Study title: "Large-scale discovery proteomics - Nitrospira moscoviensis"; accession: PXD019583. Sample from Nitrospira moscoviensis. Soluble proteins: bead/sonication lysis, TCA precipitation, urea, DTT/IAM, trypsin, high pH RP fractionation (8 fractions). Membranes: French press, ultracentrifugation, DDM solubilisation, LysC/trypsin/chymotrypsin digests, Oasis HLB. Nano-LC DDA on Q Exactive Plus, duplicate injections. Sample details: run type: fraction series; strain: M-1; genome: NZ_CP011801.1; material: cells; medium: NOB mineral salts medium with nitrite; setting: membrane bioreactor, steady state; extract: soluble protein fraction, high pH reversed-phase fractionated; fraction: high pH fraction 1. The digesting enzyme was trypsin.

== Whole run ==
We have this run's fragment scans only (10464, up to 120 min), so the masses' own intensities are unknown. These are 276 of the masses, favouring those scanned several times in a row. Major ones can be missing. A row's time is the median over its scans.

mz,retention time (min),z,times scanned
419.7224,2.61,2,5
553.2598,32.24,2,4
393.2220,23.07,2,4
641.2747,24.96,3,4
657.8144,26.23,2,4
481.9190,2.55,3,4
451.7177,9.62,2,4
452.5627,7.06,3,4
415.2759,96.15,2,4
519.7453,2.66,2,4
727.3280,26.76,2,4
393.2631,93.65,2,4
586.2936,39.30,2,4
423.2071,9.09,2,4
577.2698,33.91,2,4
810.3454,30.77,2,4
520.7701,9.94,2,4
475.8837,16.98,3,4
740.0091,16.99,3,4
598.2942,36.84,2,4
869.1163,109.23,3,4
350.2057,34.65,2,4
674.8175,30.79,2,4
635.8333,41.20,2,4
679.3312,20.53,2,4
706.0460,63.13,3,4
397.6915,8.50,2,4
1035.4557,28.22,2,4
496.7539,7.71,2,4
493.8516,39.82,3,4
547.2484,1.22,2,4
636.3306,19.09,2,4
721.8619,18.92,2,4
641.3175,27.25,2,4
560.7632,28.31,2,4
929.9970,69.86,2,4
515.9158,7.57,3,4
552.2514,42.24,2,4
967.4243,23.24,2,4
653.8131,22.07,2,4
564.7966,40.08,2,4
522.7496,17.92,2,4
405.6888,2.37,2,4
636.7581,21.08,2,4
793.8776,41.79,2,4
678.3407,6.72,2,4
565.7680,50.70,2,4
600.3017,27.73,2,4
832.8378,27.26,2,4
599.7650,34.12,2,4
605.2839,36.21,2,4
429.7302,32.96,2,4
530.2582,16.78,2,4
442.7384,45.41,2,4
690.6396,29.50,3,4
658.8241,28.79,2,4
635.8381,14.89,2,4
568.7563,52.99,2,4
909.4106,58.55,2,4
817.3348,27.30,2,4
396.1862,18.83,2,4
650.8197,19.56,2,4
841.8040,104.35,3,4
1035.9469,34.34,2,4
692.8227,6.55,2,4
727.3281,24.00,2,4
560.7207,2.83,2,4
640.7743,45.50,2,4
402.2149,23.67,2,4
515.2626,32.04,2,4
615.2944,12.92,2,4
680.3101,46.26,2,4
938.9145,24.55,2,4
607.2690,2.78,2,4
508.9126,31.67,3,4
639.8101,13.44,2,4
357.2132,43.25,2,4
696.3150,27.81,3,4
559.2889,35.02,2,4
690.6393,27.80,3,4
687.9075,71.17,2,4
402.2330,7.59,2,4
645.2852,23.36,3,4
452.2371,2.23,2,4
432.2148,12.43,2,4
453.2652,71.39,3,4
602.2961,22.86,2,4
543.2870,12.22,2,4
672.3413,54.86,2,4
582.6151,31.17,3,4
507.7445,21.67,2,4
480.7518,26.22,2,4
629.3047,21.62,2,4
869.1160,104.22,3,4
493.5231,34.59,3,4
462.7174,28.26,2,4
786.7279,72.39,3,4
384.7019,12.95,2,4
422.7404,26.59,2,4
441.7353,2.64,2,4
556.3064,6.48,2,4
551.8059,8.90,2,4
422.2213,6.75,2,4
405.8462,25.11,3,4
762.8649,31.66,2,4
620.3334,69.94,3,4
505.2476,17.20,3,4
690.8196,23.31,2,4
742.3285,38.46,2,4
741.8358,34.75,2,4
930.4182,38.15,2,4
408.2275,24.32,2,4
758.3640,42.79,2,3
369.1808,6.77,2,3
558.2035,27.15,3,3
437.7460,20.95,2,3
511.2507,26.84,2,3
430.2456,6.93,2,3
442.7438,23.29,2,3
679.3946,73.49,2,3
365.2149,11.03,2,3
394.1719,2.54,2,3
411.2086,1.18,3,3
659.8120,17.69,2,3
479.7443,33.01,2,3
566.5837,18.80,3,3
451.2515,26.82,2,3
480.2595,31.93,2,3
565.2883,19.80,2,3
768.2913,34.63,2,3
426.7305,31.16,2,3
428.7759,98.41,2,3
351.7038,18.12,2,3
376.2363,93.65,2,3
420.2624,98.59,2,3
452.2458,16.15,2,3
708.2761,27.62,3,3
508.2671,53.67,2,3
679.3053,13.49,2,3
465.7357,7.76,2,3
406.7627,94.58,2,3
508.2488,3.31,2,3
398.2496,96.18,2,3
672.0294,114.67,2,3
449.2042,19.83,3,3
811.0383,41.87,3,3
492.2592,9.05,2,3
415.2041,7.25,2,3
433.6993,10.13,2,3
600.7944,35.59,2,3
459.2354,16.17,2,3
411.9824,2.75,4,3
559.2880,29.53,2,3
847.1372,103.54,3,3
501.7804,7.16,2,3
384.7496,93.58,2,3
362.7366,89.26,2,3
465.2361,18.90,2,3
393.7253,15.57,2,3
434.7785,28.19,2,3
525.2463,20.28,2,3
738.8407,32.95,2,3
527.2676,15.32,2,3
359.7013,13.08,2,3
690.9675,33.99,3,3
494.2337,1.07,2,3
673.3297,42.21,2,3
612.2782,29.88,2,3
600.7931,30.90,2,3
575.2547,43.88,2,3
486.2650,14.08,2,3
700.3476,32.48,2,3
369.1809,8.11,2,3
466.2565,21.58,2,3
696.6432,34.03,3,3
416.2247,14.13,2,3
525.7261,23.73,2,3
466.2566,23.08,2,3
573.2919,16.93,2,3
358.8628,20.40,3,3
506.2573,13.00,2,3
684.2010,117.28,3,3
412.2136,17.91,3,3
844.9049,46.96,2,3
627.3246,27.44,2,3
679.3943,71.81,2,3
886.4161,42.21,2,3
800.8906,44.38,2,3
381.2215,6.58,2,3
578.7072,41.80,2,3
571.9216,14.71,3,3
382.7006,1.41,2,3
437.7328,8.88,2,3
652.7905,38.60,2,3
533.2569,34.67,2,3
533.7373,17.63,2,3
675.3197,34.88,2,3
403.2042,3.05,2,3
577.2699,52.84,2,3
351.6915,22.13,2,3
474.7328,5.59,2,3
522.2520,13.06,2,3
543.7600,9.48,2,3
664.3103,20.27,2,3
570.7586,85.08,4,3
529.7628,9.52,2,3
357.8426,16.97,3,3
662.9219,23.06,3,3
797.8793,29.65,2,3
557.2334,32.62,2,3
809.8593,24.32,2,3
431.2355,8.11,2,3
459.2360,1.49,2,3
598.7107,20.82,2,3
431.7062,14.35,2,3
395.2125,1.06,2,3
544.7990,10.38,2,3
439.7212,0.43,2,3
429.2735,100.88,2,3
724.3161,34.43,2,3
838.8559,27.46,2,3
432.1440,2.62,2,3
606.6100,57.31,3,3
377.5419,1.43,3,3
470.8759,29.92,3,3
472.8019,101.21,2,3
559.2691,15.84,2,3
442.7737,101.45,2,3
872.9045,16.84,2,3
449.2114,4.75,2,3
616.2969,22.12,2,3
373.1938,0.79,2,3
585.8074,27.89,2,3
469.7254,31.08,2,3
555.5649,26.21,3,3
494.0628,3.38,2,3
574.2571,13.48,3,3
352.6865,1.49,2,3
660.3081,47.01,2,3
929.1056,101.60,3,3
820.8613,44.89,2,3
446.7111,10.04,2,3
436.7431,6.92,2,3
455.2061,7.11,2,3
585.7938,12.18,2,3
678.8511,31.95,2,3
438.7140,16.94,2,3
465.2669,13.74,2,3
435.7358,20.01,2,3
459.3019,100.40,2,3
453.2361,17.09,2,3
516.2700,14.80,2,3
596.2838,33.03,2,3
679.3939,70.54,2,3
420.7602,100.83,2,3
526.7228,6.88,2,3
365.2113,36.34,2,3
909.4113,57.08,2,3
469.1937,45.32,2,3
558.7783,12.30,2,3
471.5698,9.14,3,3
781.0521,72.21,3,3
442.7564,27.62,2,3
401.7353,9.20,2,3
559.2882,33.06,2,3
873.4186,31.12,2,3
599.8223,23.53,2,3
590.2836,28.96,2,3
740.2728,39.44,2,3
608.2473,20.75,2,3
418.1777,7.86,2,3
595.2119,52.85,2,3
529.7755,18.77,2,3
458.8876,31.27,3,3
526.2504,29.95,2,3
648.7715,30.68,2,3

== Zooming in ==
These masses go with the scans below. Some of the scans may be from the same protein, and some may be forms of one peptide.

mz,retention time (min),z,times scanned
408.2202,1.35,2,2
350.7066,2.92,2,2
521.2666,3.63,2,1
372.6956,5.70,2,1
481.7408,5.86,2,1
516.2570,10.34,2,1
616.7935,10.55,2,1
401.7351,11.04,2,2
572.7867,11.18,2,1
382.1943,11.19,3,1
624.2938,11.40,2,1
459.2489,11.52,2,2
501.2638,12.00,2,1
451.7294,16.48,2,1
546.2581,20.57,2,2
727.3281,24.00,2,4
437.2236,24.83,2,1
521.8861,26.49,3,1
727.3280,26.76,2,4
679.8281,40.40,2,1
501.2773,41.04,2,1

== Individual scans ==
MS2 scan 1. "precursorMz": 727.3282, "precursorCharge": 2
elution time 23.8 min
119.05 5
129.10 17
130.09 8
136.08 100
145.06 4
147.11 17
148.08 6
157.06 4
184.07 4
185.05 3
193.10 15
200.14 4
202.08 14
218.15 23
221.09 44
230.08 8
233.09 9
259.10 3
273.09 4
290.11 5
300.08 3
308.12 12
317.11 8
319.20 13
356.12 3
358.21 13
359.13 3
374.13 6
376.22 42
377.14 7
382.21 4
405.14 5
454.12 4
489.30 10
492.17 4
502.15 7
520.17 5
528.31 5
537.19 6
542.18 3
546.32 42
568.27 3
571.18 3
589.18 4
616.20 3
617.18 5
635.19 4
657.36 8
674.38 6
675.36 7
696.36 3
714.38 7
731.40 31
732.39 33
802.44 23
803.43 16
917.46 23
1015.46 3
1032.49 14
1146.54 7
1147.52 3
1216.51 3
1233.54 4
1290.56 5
Candidates, best first: {"YGSNDN[Deamidated]AGQGLGTAK": "95%"}
Ion assignments:
m/z 147.11: y1
m/z 218.15: y2
m/z 319.20: y3
m/z 376.22: y4
m/z 489.30: y5
m/z 546.32: y6
m/z 674.38: y7
m/z 731.40: y8
m/z 802.44: y9
m/z 917.46: y10
m/z 1032.49: y11
m/z 1146.54: y12
m/z 221.09: b2
m/z 308.12: b3
m/z 537.19: b5
m/z 129.10: y1-H2O
m/z 130.09: y1-NH3
m/z 200.14: y2-H2O
m/z 358.21: y4-H2O
m/z 528.31: y6-H2O
m/z 714.38: y8-NH3
m/z 1015.46: y11-NH3
m/z 290.11: b3-H2O
m/z 405.14: b4-NH3
m/z 520.17: b5-NH3
m/z 635.19: b6-NH3
m/z 193.10: a2
m/z 145.06: GS internal
m/z 184.07: SN-H2O internal
m/z 202.08: SN internal
m/z 230.08: ND internal
m/z 259.10: GSN internal
m/z 317.11: SND internal
m/z 374.13: GSND internal
m/z 136.08: immonium Y

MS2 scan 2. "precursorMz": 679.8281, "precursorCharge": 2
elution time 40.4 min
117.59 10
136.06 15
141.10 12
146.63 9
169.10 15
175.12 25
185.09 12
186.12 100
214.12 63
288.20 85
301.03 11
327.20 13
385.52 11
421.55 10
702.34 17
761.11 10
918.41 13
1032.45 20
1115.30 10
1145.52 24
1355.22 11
Candidates, best first: {"NVLNSESPDDIR": "99%"}
Ion assignments:
m/z 175.12: y1
m/z 288.20: y2
m/z 702.34: y6
m/z 918.41: y8
m/z 1032.45: y9
m/z 214.12: b2
m/z 327.20: b3
m/z 186.12: a2
m/z 185.09: SP internal

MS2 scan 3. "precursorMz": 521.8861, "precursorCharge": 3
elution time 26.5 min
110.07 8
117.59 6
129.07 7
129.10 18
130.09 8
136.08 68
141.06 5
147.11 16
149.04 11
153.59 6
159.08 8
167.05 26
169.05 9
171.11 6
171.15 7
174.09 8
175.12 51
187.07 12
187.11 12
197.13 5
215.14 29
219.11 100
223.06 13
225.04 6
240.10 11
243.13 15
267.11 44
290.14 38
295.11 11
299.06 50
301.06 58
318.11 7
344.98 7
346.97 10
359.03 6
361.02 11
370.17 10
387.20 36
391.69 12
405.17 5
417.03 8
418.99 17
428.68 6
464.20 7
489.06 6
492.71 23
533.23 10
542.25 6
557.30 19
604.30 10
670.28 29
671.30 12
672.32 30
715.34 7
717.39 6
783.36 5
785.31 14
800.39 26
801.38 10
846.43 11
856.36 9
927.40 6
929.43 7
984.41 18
Candidates, best first: {"YMADVGAADHQDDR": "99%"}
Ion assignments:
m/z 175.12: y1
m/z 290.14: y2
m/z 405.17: y3
m/z 533.23: y4
m/z 267.11: y4²⁺
m/z 670.28: y5
m/z 785.31: y6
m/z 856.36: y7
m/z 428.68: y7²⁺
m/z 927.40: y8
m/z 464.20: y8²⁺
m/z 984.41: y9
m/z 492.71: y9²⁺
m/z 542.25: y10²⁺
m/z 295.11: b2
m/z 318.11: MAD internal
m/z 110.07: immonium H
m/z 136.08: immonium Y

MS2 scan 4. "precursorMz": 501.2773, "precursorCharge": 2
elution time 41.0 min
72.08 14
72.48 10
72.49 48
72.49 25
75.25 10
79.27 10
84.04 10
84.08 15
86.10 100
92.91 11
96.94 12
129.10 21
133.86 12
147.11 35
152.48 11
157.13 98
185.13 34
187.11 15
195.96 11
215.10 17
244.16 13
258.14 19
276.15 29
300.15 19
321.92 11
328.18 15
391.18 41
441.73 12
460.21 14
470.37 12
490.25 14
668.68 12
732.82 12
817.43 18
Candidates, best first: {"ALDVLVN[Deamidated]EK": "99%"}
Ion assignments:
m/z 147.11: y1
m/z 276.15: y2
m/z 391.18: y3
m/z 490.25: y4
m/z 817.43: y7
m/z 185.13: b2
m/z 300.15: b3
m/z 129.10: y1-H2O
m/z 258.14: y2-H2O
m/z 157.13: a2
m/z 187.11: DV-CO internal
m/z 215.10: DV internal
m/z 328.18: LDV internal
m/z 72.08: immonium V
m/z 84.04: immonium E-H2O
m/z 84.08: immonium K-NH3
m/z 86.10: immonium L/I

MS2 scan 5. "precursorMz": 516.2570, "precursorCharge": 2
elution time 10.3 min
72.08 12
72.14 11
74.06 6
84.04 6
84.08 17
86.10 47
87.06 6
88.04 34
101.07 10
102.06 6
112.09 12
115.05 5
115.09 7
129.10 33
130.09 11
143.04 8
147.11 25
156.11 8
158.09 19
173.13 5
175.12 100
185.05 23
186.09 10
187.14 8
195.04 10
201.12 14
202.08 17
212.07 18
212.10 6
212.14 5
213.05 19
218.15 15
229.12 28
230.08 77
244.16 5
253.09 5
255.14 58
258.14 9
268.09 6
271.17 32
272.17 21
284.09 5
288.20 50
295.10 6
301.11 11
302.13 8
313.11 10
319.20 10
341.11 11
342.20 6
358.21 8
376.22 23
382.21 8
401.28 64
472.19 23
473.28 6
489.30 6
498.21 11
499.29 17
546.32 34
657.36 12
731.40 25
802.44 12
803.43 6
Relative to scan 1, the neutral mass is about 422.14 Da lighter. The peaks in common include that scan's y1, y2, y3, y4, y5, y6, y8 and y9.
Candidates, best first: {"DNAGQGLGTAK": "99%"}
Ion assignments:
m/z 147.11: y1
m/z 218.15: y2
m/z 319.20: y3
m/z 376.22: y4
m/z 489.30: y5
m/z 546.32: y6
m/z 731.40: y8
m/z 802.44: y9
m/z 230.08: b2
m/z 301.11: b3
m/z 129.10: y1-H2O
m/z 130.09: y1-NH3
m/z 201.12: y2-NH3
m/z 358.21: y4-H2O
m/z 657.36: y7-NH3
m/z 212.07: b2-H2O
m/z 213.05: b2-NH3
m/z 284.09: b3-NH3
m/z 341.11: b4-NH3
m/z 88.04: a1
m/z 202.08: a2
m/z 74.06: immonium T
m/z 84.04: immonium Q-NH3
m/z 84.08: immonium K-NH3
m/z 86.10: immonium L/I
m/z 87.06: immonium N
m/z 101.07: immonium Q

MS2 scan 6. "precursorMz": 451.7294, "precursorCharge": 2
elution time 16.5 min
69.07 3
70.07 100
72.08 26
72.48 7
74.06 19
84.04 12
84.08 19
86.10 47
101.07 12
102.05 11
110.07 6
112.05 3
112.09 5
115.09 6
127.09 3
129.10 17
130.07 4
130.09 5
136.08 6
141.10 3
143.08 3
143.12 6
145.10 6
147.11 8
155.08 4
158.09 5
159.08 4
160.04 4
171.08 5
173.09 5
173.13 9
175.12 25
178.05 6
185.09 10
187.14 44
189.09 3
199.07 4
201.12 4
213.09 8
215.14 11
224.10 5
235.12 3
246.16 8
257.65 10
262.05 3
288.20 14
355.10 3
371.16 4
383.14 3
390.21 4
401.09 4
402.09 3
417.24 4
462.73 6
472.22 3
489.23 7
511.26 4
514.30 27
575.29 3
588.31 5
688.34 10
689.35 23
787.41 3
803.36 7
Candidates, best first: {"ESATPELR": "95%"}
Ion assignments:
m/z 175.12: y1
m/z 288.20: y2
m/z 417.24: y3
m/z 514.30: y4
m/z 257.65: y4²⁺
m/z 158.09: y1-NH3
m/z 199.07: b2-H2O
m/z 371.16: b4-H2O
m/z 102.05: a1
m/z 189.09: a2
m/z 70.07: immonium P
m/z 74.06: immonium T
m/z 84.04: immonium E-H2O
m/z 86.10: immonium L/I
m/z 112.09: immonium R-NH3

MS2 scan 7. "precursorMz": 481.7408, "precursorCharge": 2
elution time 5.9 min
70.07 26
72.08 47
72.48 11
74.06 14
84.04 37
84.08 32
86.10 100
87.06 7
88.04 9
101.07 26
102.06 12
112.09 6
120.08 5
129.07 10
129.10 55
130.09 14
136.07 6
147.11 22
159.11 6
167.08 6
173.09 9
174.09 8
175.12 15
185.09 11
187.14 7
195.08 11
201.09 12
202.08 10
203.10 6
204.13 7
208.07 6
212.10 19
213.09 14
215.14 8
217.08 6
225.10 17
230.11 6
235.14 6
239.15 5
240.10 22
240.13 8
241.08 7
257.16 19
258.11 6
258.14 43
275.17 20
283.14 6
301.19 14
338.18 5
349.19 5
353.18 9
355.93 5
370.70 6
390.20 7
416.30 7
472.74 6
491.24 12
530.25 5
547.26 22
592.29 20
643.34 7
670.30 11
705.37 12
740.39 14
Candidates, best first: {"QELTTDQK": "99%"}
Ion assignments:
m/z 147.11: y1
m/z 275.17: y2
m/z 390.20: y3
m/z 491.24: y4
m/z 592.29: y5
m/z 705.37: y6
m/z 129.10: y1-H2O
m/z 130.09: y1-NH3
m/z 257.16: y2-H2O
m/z 258.14: y2-NH3
m/z 240.10: b2-H2O
m/z 241.08: b2-NH3
m/z 353.18: b3-H2O
m/z 670.30: b6-H2O
m/z 101.07: a1
m/z 230.11: a2
m/z 472.74: prec-H2O²⁺
m/z 74.06: immonium T
m/z 84.04: immonium E-H2O
m/z 84.08: immonium K-NH3
m/z 86.10: immonium L/I
m/z 88.04: immonium D
m/z 102.06: immonium E

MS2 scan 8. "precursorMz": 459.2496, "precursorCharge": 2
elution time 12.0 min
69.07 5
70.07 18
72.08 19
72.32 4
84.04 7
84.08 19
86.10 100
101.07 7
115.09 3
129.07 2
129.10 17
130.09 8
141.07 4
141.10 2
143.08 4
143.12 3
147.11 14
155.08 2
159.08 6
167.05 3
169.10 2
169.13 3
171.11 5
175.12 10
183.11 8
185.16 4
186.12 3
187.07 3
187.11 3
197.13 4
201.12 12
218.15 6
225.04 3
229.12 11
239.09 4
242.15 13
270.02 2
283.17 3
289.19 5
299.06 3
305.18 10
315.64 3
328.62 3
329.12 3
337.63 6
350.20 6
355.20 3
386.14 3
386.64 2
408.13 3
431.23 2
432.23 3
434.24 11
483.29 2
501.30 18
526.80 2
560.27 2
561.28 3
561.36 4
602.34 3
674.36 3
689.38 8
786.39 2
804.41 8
Candidates, best first: {"IDSTPVGTK": "99%"}
Ion assignments:
m/z 147.11: y1
m/z 305.18: y3
m/z 501.30: y5
m/z 602.34: y6
m/z 689.38: y7
m/z 804.41: y8
m/z 229.12: b2
m/z 129.10: y1-H2O
m/z 130.09: y1-NH3
m/z 483.29: y5-H2O
m/z 242.15: y5-H2O²⁺
m/z 786.39: y8-H2O
m/z 201.12: a2
m/z 141.07: GT-H2O internal
m/z 159.08: GT internal
m/z 169.13: PV-CO internal
m/z 197.13: PV internal
m/z 355.20: TPVG internal
m/z 70.07: immonium P
m/z 72.08: immonium V
m/z 84.08: immonium K-NH3
m/z 86.10: immonium L/I

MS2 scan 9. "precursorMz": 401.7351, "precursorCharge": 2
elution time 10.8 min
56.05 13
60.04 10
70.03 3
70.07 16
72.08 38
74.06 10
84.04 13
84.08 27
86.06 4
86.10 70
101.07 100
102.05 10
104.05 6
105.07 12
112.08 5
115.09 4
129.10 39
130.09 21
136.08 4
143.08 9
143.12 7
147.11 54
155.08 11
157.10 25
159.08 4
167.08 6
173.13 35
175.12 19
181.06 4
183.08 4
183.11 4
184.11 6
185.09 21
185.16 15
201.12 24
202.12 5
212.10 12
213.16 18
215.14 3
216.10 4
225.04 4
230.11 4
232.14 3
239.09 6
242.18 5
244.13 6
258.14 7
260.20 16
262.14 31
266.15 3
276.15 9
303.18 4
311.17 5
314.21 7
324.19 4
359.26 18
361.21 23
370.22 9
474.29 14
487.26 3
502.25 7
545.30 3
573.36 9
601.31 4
Candidates, best first: {"QSLVIDK": "45%", "something unlisted": "55%"}
Ion assignments:
m/z 147.11: y1
m/z 262.14: y2
m/z 474.29: y4
m/z 216.10: b2
m/z 129.10: y1-H2O
m/z 130.09: y1-NH3
m/z 244.13: y2-H2O
m/z 311.17: b3-H2O
m/z 101.07: a1
m/z 60.04: immonium S
m/z 72.08: immonium V
m/z 84.04: immonium Q-NH3
m/z 84.08: immonium K-NH3
m/z 86.10: immonium L/I

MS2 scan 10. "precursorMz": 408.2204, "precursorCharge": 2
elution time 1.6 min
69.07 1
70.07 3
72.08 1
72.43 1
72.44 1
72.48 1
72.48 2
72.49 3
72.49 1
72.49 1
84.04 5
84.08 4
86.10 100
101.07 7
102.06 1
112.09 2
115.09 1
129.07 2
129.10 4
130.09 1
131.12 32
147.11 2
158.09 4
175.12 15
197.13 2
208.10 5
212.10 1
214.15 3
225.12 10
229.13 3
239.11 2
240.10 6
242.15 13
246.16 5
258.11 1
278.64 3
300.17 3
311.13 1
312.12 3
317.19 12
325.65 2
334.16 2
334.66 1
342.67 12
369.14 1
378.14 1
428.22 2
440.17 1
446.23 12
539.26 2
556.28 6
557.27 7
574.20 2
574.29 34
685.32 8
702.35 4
Candidates, best first: {"LQQEAAR": "99%"}
Ion assignments:
m/z 175.12: y1
m/z 246.16: y2
m/z 317.19: y3
m/z 446.23: y4
m/z 574.29: y5
m/z 702.35: y6
m/z 242.15: b2
m/z 158.09: y1-NH3
m/z 229.13: y2-NH3
m/z 300.17: y3-NH3
m/z 428.22: y4-H2O
m/z 556.28: y5-H2O
m/z 557.27: y5-NH3
m/z 278.64: y5-H2O²⁺
m/z 685.32: y6-NH3
m/z 342.67: y6-H2O²⁺
m/z 225.12: b2-NH3
m/z 214.15: a2
m/z 240.10: QE-H2O internal
m/z 258.11: QE internal
m/z 84.04: immonium E-H2O
m/z 86.10: immonium L/I
m/z 101.07: immonium Q
m/z 102.06: immonium E
m/z 112.09: immonium R-NH3

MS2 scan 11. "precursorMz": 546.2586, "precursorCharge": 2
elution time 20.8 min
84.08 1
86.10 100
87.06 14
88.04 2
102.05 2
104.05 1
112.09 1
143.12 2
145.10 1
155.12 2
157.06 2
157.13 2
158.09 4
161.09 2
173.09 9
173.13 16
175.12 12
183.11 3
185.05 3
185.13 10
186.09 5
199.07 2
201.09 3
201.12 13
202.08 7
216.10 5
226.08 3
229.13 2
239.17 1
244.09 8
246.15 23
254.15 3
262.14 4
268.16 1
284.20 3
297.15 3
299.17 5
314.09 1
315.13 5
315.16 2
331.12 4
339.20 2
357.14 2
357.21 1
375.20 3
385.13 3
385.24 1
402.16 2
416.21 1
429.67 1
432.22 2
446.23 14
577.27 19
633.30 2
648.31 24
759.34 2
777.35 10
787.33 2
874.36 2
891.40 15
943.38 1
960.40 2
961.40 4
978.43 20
Candidates, best first: {"ISNEAMAEAR": "99%"}
Ion assignments:
m/z 175.12: y1
m/z 246.15: y2
m/z 375.20: y3
m/z 446.23: y4
m/z 577.27: y5
m/z 648.31: y6
m/z 777.35: y7
m/z 891.40: y8
m/z 978.43: y9
m/z 201.12: b2
m/z 315.16: b3
m/z 158.09: y1-NH3
m/z 229.13: y2-NH3
m/z 759.34: y7-H2O
m/z 961.40: y9-NH3
m/z 183.11: b2-H2O
m/z 297.15: b3-H2O
m/z 173.13: a2
m/z 173.09: EA-CO internal
m/z 201.09: EA internal
m/z 202.08: SN internal
m/z 216.10: NE-CO internal
m/z 226.08: NE-H2O internal
m/z 244.09: NE internal
m/z 315.13: NEA internal
m/z 331.12: SNE internal
m/z 402.16: SNEA internal
m/z 86.10: immonium L/I
m/z 87.06: immonium N
m/z 102.05: immonium E
m/z 104.05: immonium M
m/z 112.09: immonium R-NH3

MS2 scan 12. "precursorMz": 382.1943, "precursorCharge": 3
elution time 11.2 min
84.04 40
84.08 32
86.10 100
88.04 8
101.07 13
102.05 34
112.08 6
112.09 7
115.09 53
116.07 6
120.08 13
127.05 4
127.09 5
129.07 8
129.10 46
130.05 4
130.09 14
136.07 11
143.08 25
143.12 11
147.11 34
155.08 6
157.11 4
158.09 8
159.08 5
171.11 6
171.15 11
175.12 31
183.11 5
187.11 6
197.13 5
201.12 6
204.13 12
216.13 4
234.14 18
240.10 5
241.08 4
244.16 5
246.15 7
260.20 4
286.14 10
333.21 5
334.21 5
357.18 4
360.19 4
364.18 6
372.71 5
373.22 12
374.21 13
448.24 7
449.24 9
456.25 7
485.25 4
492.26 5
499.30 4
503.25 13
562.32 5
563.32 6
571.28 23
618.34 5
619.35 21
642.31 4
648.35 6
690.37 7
Candidates, best first: {"RLADDAEQAR": "99%"}
Ion assignments:
m/z 175.12: y1
m/z 246.15: y2
m/z 374.21: y3
m/z 503.25: y4
m/z 456.25: b4
m/z 571.28: b5
m/z 642.31: b6
m/z 157.11: y1-H2O
m/z 158.09: y1-NH3
m/z 485.25: y4-H2O
m/z 127.09: b2-NH3²⁺
m/z 84.04: immonium E-H2O
m/z 86.10: immonium L/I
m/z 88.04: immonium D
m/z 101.07: immonium Q
m/z 102.05: immonium E
m/z 112.09: immonium R-NH3

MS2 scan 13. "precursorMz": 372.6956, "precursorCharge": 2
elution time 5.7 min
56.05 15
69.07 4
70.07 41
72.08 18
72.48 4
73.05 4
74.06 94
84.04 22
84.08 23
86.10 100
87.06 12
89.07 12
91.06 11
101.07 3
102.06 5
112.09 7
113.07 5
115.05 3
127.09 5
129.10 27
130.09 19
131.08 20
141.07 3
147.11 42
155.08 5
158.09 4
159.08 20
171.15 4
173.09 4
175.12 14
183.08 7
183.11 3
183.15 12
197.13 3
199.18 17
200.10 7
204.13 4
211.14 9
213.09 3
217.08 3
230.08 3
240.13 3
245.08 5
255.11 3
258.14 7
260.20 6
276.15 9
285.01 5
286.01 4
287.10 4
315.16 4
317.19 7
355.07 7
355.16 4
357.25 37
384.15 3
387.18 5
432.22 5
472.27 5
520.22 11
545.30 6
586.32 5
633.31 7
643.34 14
Candidates, best first: {"TGNDPLK": "99%"}
Ion assignments:
m/z 147.11: y1
m/z 260.20: y2
m/z 357.25: y3
m/z 472.27: y4
m/z 586.32: y5
m/z 643.34: y6
m/z 159.08: b2
m/z 129.10: y1-H2O
m/z 130.09: y1-NH3
m/z 141.07: b2-H2O
m/z 255.11: b3-H2O
m/z 74.06: a1
m/z 131.08: a2
m/z 183.15: PL-CO internal
m/z 211.14: PL internal
m/z 213.09: DP internal
m/z 230.08: ND internal
m/z 287.10: GND internal
m/z 384.15: GNDP internal
m/z 70.07: immonium P
m/z 84.08: immonium K-NH3
m/z 86.10: immonium L/I
m/z 87.06: immonium N

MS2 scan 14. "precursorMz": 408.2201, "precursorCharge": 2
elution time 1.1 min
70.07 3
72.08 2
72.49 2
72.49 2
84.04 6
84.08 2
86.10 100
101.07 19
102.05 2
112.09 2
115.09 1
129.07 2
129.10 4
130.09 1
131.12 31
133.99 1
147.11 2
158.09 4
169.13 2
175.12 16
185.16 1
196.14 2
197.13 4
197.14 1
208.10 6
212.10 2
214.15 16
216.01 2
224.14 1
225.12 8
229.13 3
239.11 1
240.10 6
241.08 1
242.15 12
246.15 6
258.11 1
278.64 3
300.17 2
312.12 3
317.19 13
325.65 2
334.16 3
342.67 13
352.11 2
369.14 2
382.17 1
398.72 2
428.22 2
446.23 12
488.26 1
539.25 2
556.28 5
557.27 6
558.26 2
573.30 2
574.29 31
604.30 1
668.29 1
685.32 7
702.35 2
The same precursor as scan 10 and at about the same time. Recurring here: scan 10's b2, y1, y2, y3, y4, y5 and y6.
Candidates, best first: {"LQQEAAR": "99%"}
Ion assignments:
m/z 175.12: y1
m/z 246.15: y2
m/z 317.19: y3
m/z 446.23: y4
m/z 574.29: y5
m/z 702.35: y6
m/z 242.15: b2
m/z 158.09: y1-NH3
m/z 229.13: y2-NH3
m/z 300.17: y3-NH3
m/z 428.22: y4-H2O
m/z 556.28: y5-H2O
m/z 557.27: y5-NH3
m/z 278.64: y5-H2O²⁺
m/z 685.32: y6-NH3
m/z 342.67: y6-H2O²⁺
m/z 224.14: b2-H2O
m/z 225.12: b2-NH3
m/z 214.15: a2
m/z 240.10: QE-H2O internal
m/z 258.11: QE internal
m/z 84.04: immonium E-H2O
m/z 86.10: immonium L/I
m/z 101.07: immonium Q
m/z 102.05: immonium E
m/z 112.09: immonium R-NH3

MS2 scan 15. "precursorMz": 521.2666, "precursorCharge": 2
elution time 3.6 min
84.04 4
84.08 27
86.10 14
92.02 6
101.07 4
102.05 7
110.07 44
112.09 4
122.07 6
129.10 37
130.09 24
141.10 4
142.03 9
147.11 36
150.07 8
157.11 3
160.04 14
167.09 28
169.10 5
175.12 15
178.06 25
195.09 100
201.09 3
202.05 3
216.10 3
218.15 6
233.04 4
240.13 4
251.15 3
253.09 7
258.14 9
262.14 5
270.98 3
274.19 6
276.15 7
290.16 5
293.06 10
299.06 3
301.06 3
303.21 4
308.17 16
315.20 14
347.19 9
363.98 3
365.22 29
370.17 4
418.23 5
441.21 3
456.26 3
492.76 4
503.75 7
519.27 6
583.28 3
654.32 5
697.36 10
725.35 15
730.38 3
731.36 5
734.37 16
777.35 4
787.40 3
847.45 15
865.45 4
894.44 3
Candidates, best first: {"GHLSQTAAEK": "99%"}
Ion assignments:
m/z 147.11: y1
m/z 276.15: y2
m/z 347.19: y3
m/z 418.23: y4
m/z 519.27: y5
m/z 734.37: y7
m/z 847.45: y8
m/z 492.76: y9²⁺
m/z 195.09: b2
m/z 308.17: b3
m/z 129.10: y1-H2O
m/z 130.09: y1-NH3
m/z 258.14: y2-H2O
m/z 290.16: b3-H2O
m/z 167.09: a2
m/z 201.09: AE internal
m/z 216.10: SQ internal
m/z 251.15: HL internal
m/z 84.04: immonium E-H2O
m/z 84.08: immonium K-NH3
m/z 86.10: immonium L/I
m/z 101.07: immonium Q
m/z 102.05: immonium E
m/z 110.07: immonium H

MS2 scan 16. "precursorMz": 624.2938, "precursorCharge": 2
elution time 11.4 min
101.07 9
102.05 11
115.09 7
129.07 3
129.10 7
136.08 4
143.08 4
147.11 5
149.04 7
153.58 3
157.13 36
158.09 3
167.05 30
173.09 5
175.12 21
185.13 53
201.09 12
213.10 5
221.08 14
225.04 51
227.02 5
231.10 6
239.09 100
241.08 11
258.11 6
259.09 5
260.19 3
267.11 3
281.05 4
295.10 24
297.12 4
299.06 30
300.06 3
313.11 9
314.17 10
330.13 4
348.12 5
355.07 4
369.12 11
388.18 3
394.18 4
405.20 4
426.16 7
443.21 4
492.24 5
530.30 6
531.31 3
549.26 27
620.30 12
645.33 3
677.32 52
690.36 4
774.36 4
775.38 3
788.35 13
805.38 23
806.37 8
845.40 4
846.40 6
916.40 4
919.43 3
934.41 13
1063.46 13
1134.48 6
Candidates, best first: {"LAEEQGAGSTER": "99%"}
Ion assignments:
m/z 175.12: y1
m/z 405.20: y3
m/z 492.24: y4
m/z 549.26: y5
m/z 620.30: y6
m/z 677.32: y7
m/z 805.38: y8
m/z 934.41: y9
m/z 1063.46: y10
m/z 185.13: b2
m/z 314.17: b3
m/z 443.21: b4
m/z 158.09: y1-NH3
m/z 388.18: y3-NH3
m/z 788.35: y8-NH3
m/z 394.18: y8-H2O²⁺
m/z 916.40: y9-H2O
m/z 157.13: a2
m/z 330.13: AEE internal
m/z 101.07: immonium Q
m/z 102.05: immonium E

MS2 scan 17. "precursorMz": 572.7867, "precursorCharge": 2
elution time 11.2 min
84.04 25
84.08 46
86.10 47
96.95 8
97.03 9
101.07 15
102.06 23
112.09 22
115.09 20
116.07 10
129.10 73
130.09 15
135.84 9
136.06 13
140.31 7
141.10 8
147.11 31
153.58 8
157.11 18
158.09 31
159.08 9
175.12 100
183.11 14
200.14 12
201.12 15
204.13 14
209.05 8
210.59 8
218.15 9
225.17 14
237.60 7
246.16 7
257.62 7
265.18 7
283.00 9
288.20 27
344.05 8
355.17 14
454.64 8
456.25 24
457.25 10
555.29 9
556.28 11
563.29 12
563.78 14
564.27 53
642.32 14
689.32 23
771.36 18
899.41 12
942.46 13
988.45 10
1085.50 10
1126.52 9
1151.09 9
The same neutral mass as scan 12, in a different charge state and at about the same time. The peaks in common include scan 12's b4, b6, y1 and y2.
Candidates, best first: {"RLADDAEQAR": "99%"}
Ion assignments:
m/z 175.12: y1
m/z 246.16: y2
m/z 689.32: y6
m/z 456.25: b4
m/z 642.32: b6
m/z 771.36: b7
m/z 157.11: y1-H2O
m/z 158.09: y1-NH3
m/z 556.28: y5-H2O
m/z 563.78: prec-H2O²⁺
m/z 564.27: prec-NH3²⁺
m/z 84.04: immonium E-H2O
m/z 86.10: immonium L/I
m/z 101.07: immonium Q
m/z 102.06: immonium E
m/z 112.09: immonium R-NH3

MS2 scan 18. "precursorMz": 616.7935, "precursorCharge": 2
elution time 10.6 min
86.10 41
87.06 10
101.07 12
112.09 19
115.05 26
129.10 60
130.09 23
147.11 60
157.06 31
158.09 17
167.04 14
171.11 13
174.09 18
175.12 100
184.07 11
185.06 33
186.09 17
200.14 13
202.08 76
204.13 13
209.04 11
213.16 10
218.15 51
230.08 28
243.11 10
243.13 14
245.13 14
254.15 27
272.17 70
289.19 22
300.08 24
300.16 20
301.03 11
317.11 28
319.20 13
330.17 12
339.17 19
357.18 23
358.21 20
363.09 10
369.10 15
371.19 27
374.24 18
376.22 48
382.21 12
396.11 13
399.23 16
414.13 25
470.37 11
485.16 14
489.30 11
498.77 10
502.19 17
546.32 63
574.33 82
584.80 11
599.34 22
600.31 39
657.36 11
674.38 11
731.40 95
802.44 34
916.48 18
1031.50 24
Against scan 5, this peptide measures about 201.07 Da heavier. The peaks in common include that scan's y1, y2, y3, y4, y5, y6, y8 and y9. Moved by the same mass: that scan's b3 to 502.19 (b5 here).
Candidates, best first: {"SNDNAGQGLGTAK": "99%"}
Ion assignments:
m/z 147.11: y1
m/z 218.15: y2
m/z 319.20: y3
m/z 376.22: y4
m/z 489.30: y5
m/z 546.32: y6
m/z 674.38: y7
m/z 731.40: y8
m/z 802.44: y9
m/z 916.48: y10
m/z 1031.50: y11
m/z 202.08: b2
m/z 317.11: b3
m/z 502.19: b5
m/z 129.10: y1-H2O
m/z 130.09: y1-NH3
m/z 200.14: y2-H2O
m/z 358.21: y4-H2O
m/z 657.36: y7-NH3
m/z 184.07: b2-H2O
m/z 185.06: b2-NH3
m/z 300.08: b3-NH3
m/z 414.13: b4-NH3
m/z 485.16: b5-NH3
m/z 174.09: a2
m/z 158.09: NA-CO internal
m/z 171.11: GL internal
m/z 186.09: NA internal
m/z 230.08: ND internal
m/z 243.11: NAG internal
m/z 86.10: immonium L/I
m/z 87.06: immonium N
m/z 101.07: immonium Q

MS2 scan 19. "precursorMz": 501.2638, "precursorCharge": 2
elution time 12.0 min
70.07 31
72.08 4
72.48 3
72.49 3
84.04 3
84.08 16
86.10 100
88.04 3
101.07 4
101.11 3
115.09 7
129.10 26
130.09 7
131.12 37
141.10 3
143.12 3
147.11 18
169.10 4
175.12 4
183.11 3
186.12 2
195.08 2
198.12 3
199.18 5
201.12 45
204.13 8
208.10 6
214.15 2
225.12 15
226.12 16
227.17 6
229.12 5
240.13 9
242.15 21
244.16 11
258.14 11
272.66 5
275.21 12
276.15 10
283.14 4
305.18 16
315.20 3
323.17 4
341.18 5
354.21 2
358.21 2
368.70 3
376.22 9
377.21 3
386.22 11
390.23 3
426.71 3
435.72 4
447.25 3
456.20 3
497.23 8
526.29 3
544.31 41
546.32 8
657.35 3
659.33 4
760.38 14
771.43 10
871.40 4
Candidates, best first: {"LQTDPAATGK": "99%"}
Ion assignments:
m/z 147.11: y1
m/z 204.13: y2
m/z 305.18: y3
m/z 376.22: y4
m/z 447.25: y5
m/z 544.31: y6
m/z 272.66: y6²⁺
m/z 659.33: y7
m/z 760.38: y8
m/z 242.15: b2
m/z 129.10: y1-H2O
m/z 130.09: y1-NH3
m/z 186.12: y2-H2O
m/z 358.21: y4-H2O
m/z 526.29: y6-H2O
m/z 871.40: y9-NH3
m/z 435.72: y9-H2O²⁺
m/z 225.12: b2-NH3
m/z 214.15: a2
m/z 315.20: a3
m/z 141.10: PA-CO internal
m/z 169.10: PA internal
m/z 240.13: PAA internal
m/z 341.18: PAAT internal
m/z 70.07: immonium P
m/z 84.04: immonium Q-NH3
m/z 84.08: immonium K-NH3
m/z 86.10: immonium L/I
m/z 88.04: immonium D
m/z 101.07: immonium Q
m/z 101.11: immonium K

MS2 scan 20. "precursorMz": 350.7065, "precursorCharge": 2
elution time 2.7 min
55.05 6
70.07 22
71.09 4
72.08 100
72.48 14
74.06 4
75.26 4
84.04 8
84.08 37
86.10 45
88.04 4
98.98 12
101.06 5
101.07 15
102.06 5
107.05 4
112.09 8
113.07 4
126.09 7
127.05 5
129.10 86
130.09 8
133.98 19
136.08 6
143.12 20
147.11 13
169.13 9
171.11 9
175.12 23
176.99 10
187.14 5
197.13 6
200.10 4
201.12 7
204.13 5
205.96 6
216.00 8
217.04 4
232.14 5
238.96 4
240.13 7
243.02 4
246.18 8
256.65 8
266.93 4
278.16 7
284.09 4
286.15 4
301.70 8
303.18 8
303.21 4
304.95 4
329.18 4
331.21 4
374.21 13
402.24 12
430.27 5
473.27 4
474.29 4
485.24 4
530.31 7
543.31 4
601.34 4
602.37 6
Candidates, best first: {"VAQAVGR": "98%"}
Ion assignments:
m/z 175.12: y1
m/z 232.14: y2
m/z 331.21: y3
m/z 402.24: y4
m/z 601.34: y6
m/z 171.11: b2
m/z 143.12: a2
m/z 72.08: immonium V
m/z 84.04: immonium Q-NH3
m/z 101.07: immonium Q
m/z 112.09: immonium R-NH3

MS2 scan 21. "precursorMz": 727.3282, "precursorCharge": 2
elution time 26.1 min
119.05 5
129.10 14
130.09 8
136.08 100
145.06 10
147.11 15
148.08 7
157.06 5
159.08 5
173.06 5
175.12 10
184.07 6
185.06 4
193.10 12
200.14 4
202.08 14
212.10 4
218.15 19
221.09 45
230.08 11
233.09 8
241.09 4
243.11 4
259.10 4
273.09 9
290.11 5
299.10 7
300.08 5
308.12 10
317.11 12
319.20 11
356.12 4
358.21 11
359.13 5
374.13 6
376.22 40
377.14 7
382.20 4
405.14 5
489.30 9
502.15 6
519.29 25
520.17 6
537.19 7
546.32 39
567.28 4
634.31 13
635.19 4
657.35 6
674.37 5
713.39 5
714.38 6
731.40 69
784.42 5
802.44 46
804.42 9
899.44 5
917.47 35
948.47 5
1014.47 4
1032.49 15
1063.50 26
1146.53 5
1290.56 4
Same precursor as scan 1, but 2 min later. Shared peaks include that scan's y5, y6, y7, y8, y9, y10, y11 and y12.
Candidates, best first: {"YGSNDN[Deamidated]AGQGLGTAK": "99%"}
Ion assignments:
m/z 147.11: y1
m/z 218.15: y2
m/z 319.20: y3
m/z 376.22: y4
m/z 489.30: y5
m/z 546.32: y6
m/z 674.37: y7
m/z 731.40: y8
m/z 802.44: y9
m/z 917.47: y10
m/z 1032.49: y11
m/z 1146.53: y12
m/z 221.09: b2
m/z 308.12: b3
m/z 537.19: b5
m/z 129.10: y1-H2O
m/z 130.09: y1-NH3
m/z 200.14: y2-H2O
m/z 358.21: y4-H2O
m/z 657.35: y7-NH3
m/z 713.39: y8-H2O
m/z 714.38: y8-NH3
m/z 784.42: y9-H2O
m/z 1014.47: y11-H2O
m/z 290.11: b3-H2O
m/z 405.14: b4-NH3
m/z 520.17: b5-NH3
m/z 635.19: b6-NH3
m/z 193.10: a2
m/z 145.06: GS internal
m/z 159.08: GT internal
m/z 184.07: SN-H2O internal
m/z 202.08: SN internal
m/z 230.08: ND internal
m/z 241.09: GSN-H2O internal
m/z 243.11: GQG internal
m/z 259.10: GSN internal
m/z 299.10: SND-H2O internal
m/z 317.11: SND internal
m/z 374.13: GSND internal
m/z 136.08: immonium Y

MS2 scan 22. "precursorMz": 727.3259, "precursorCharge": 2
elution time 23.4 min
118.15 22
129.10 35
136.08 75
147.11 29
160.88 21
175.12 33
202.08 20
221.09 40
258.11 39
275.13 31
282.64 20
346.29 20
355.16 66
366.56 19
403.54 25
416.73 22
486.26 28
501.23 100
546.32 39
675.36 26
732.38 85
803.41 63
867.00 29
Same precursor as scan 1 and at about the same time. A modification may sit on another residue here, which would move the fragments between the two sites. The peaks in common include scan 1's b2, y1 and y6.
Candidates, best first: {"YGSNDNAGQ[Deamidated]GLGTAK": "90%"}
Ion assignments:
m/z 147.11: y1
m/z 546.32: y6
m/z 675.36: y7
m/z 732.38: y8
m/z 803.41: y9
m/z 221.09: b2
m/z 129.10: y1-H2O
m/z 258.11: AGQ[Deamidated] internal
m/z 136.08: immonium Y

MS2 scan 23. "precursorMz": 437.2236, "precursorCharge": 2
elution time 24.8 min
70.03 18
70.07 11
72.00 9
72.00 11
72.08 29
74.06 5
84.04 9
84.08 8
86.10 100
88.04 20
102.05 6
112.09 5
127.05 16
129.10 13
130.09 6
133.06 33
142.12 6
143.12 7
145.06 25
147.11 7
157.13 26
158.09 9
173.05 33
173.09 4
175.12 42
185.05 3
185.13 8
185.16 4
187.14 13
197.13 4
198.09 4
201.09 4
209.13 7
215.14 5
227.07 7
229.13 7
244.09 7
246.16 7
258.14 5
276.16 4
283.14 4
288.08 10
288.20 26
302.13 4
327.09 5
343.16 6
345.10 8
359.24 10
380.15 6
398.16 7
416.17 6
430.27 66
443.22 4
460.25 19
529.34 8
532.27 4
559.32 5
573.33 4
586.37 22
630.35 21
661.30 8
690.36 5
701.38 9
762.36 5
Candidates, best first: {"N[Deamidated]GDGVALAR": "98%"}
Ion assignments:
m/z 175.12: y1
m/z 246.16: y2
m/z 359.24: y3
m/z 430.27: y4
m/z 529.34: y5
m/z 586.37: y6
m/z 701.38: y7
m/z 173.05: b2
m/z 288.08: b3
m/z 345.10: b4
m/z 158.09: y1-NH3
m/z 229.13: y2-NH3
m/z 327.09: b4-H2O
m/z 88.04: a1
m/z 145.06: a2
m/z 157.13: AL-CO internal
m/z 185.13: AL internal
m/z 343.16: DGVA internal
m/z 72.08: immonium V
m/z 86.10: immonium L/I
m/z 112.09: immonium R-NH3

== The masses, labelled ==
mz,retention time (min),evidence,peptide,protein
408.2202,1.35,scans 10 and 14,LQQEAAR,topA
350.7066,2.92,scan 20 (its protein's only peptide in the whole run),VAQAVGR,ABC-type transport system periplasmic binding protein (A0A0K2GAE3) (rests on one peptide)
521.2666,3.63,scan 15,GHLSQTAAEK,ureC
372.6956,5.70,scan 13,TGNDPLK,rpsG
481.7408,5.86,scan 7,QELTTDQK,topA
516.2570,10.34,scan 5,DNAGQGLGTAK,Alginate export domain-containing protein (A0A0K2GIM6)
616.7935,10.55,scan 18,SNDNAGQGLGTAK,Alginate export domain-containing protein (A0A0K2GIM6)
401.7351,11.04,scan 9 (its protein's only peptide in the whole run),QSLVIDK (only a guess),"DUF2382 domain-containing protein (A0A0K2GE58), if the peptide is right (rests on one peptide)"
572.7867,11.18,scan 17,RLADDAEQAR,mutS
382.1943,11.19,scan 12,RLADDAEQAR,mutS
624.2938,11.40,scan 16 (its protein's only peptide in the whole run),LAEEQGAGSTER,lig (rests on one peptide)
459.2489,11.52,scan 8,IDSTPVGTK,topA
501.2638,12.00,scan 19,LQTDPAATGK,Uncharacterized protein (A0A0K2GKH1)
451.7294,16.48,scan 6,ESATPELR,mutS
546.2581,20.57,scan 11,ISNEAMAEAR,topA
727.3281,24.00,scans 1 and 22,YGSNDN[Deamidated]AGQGLGTAK,Alginate export domain-containing protein (A0A0K2GIM6)
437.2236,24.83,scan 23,N[Deamidated]GDGVALAR,CHASE3 domain-containing protein (A0A0K2GJ01)
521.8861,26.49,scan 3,YMADVGAADHQDDR,Uncharacterized protein (A0A0K2GKH1)
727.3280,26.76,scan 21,YGSNDN[Deamidated]AGQGLGTAK,Alginate export domain-containing protein (A0A0K2GIM6)
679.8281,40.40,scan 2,NVLNSESPDDIR,Uncharacterized protein (A0A0K2G791)
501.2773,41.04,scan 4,ALDVLVN[Deamidated]EK,Uncharacterized protein (A0A0K2G791)

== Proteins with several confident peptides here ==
- Scans 1, 5, 18, 21 and 22: 3 peptides of Alginate export domain-containing protein (NITMOv2_4425, A0A0K2GIM6). These scans cover residues 323-337 of its 568 residues.
- Scans 2 and 4: 2 peptides of Uncharacterized protein (NITMOv2_0369, A0A0K2G791). These scans cover residues 60-68 and 122-133 of its 175 residues.
- Scans 3 and 19: 2 peptides of Uncharacterized protein (NITMOv2_4758, A0A0K2GKH1). These scans cover residues 24-33 and 143-156 of its 226 residues.
- Scans 6, 12 and 17: 2 peptides of Endonuclease MutS2 (mutS, A0A0K2GA17). These scans cover residues 158-165 and 554-563 of its 809 residues.
- Scans 7, 8, 10, 11 and 14: 4 peptides of DNA topoisomerase 1 (topA, A0A0K2G8P4). These scans cover residues 266-272, 313-322, 400-408 and 659-666 of its 780 residues.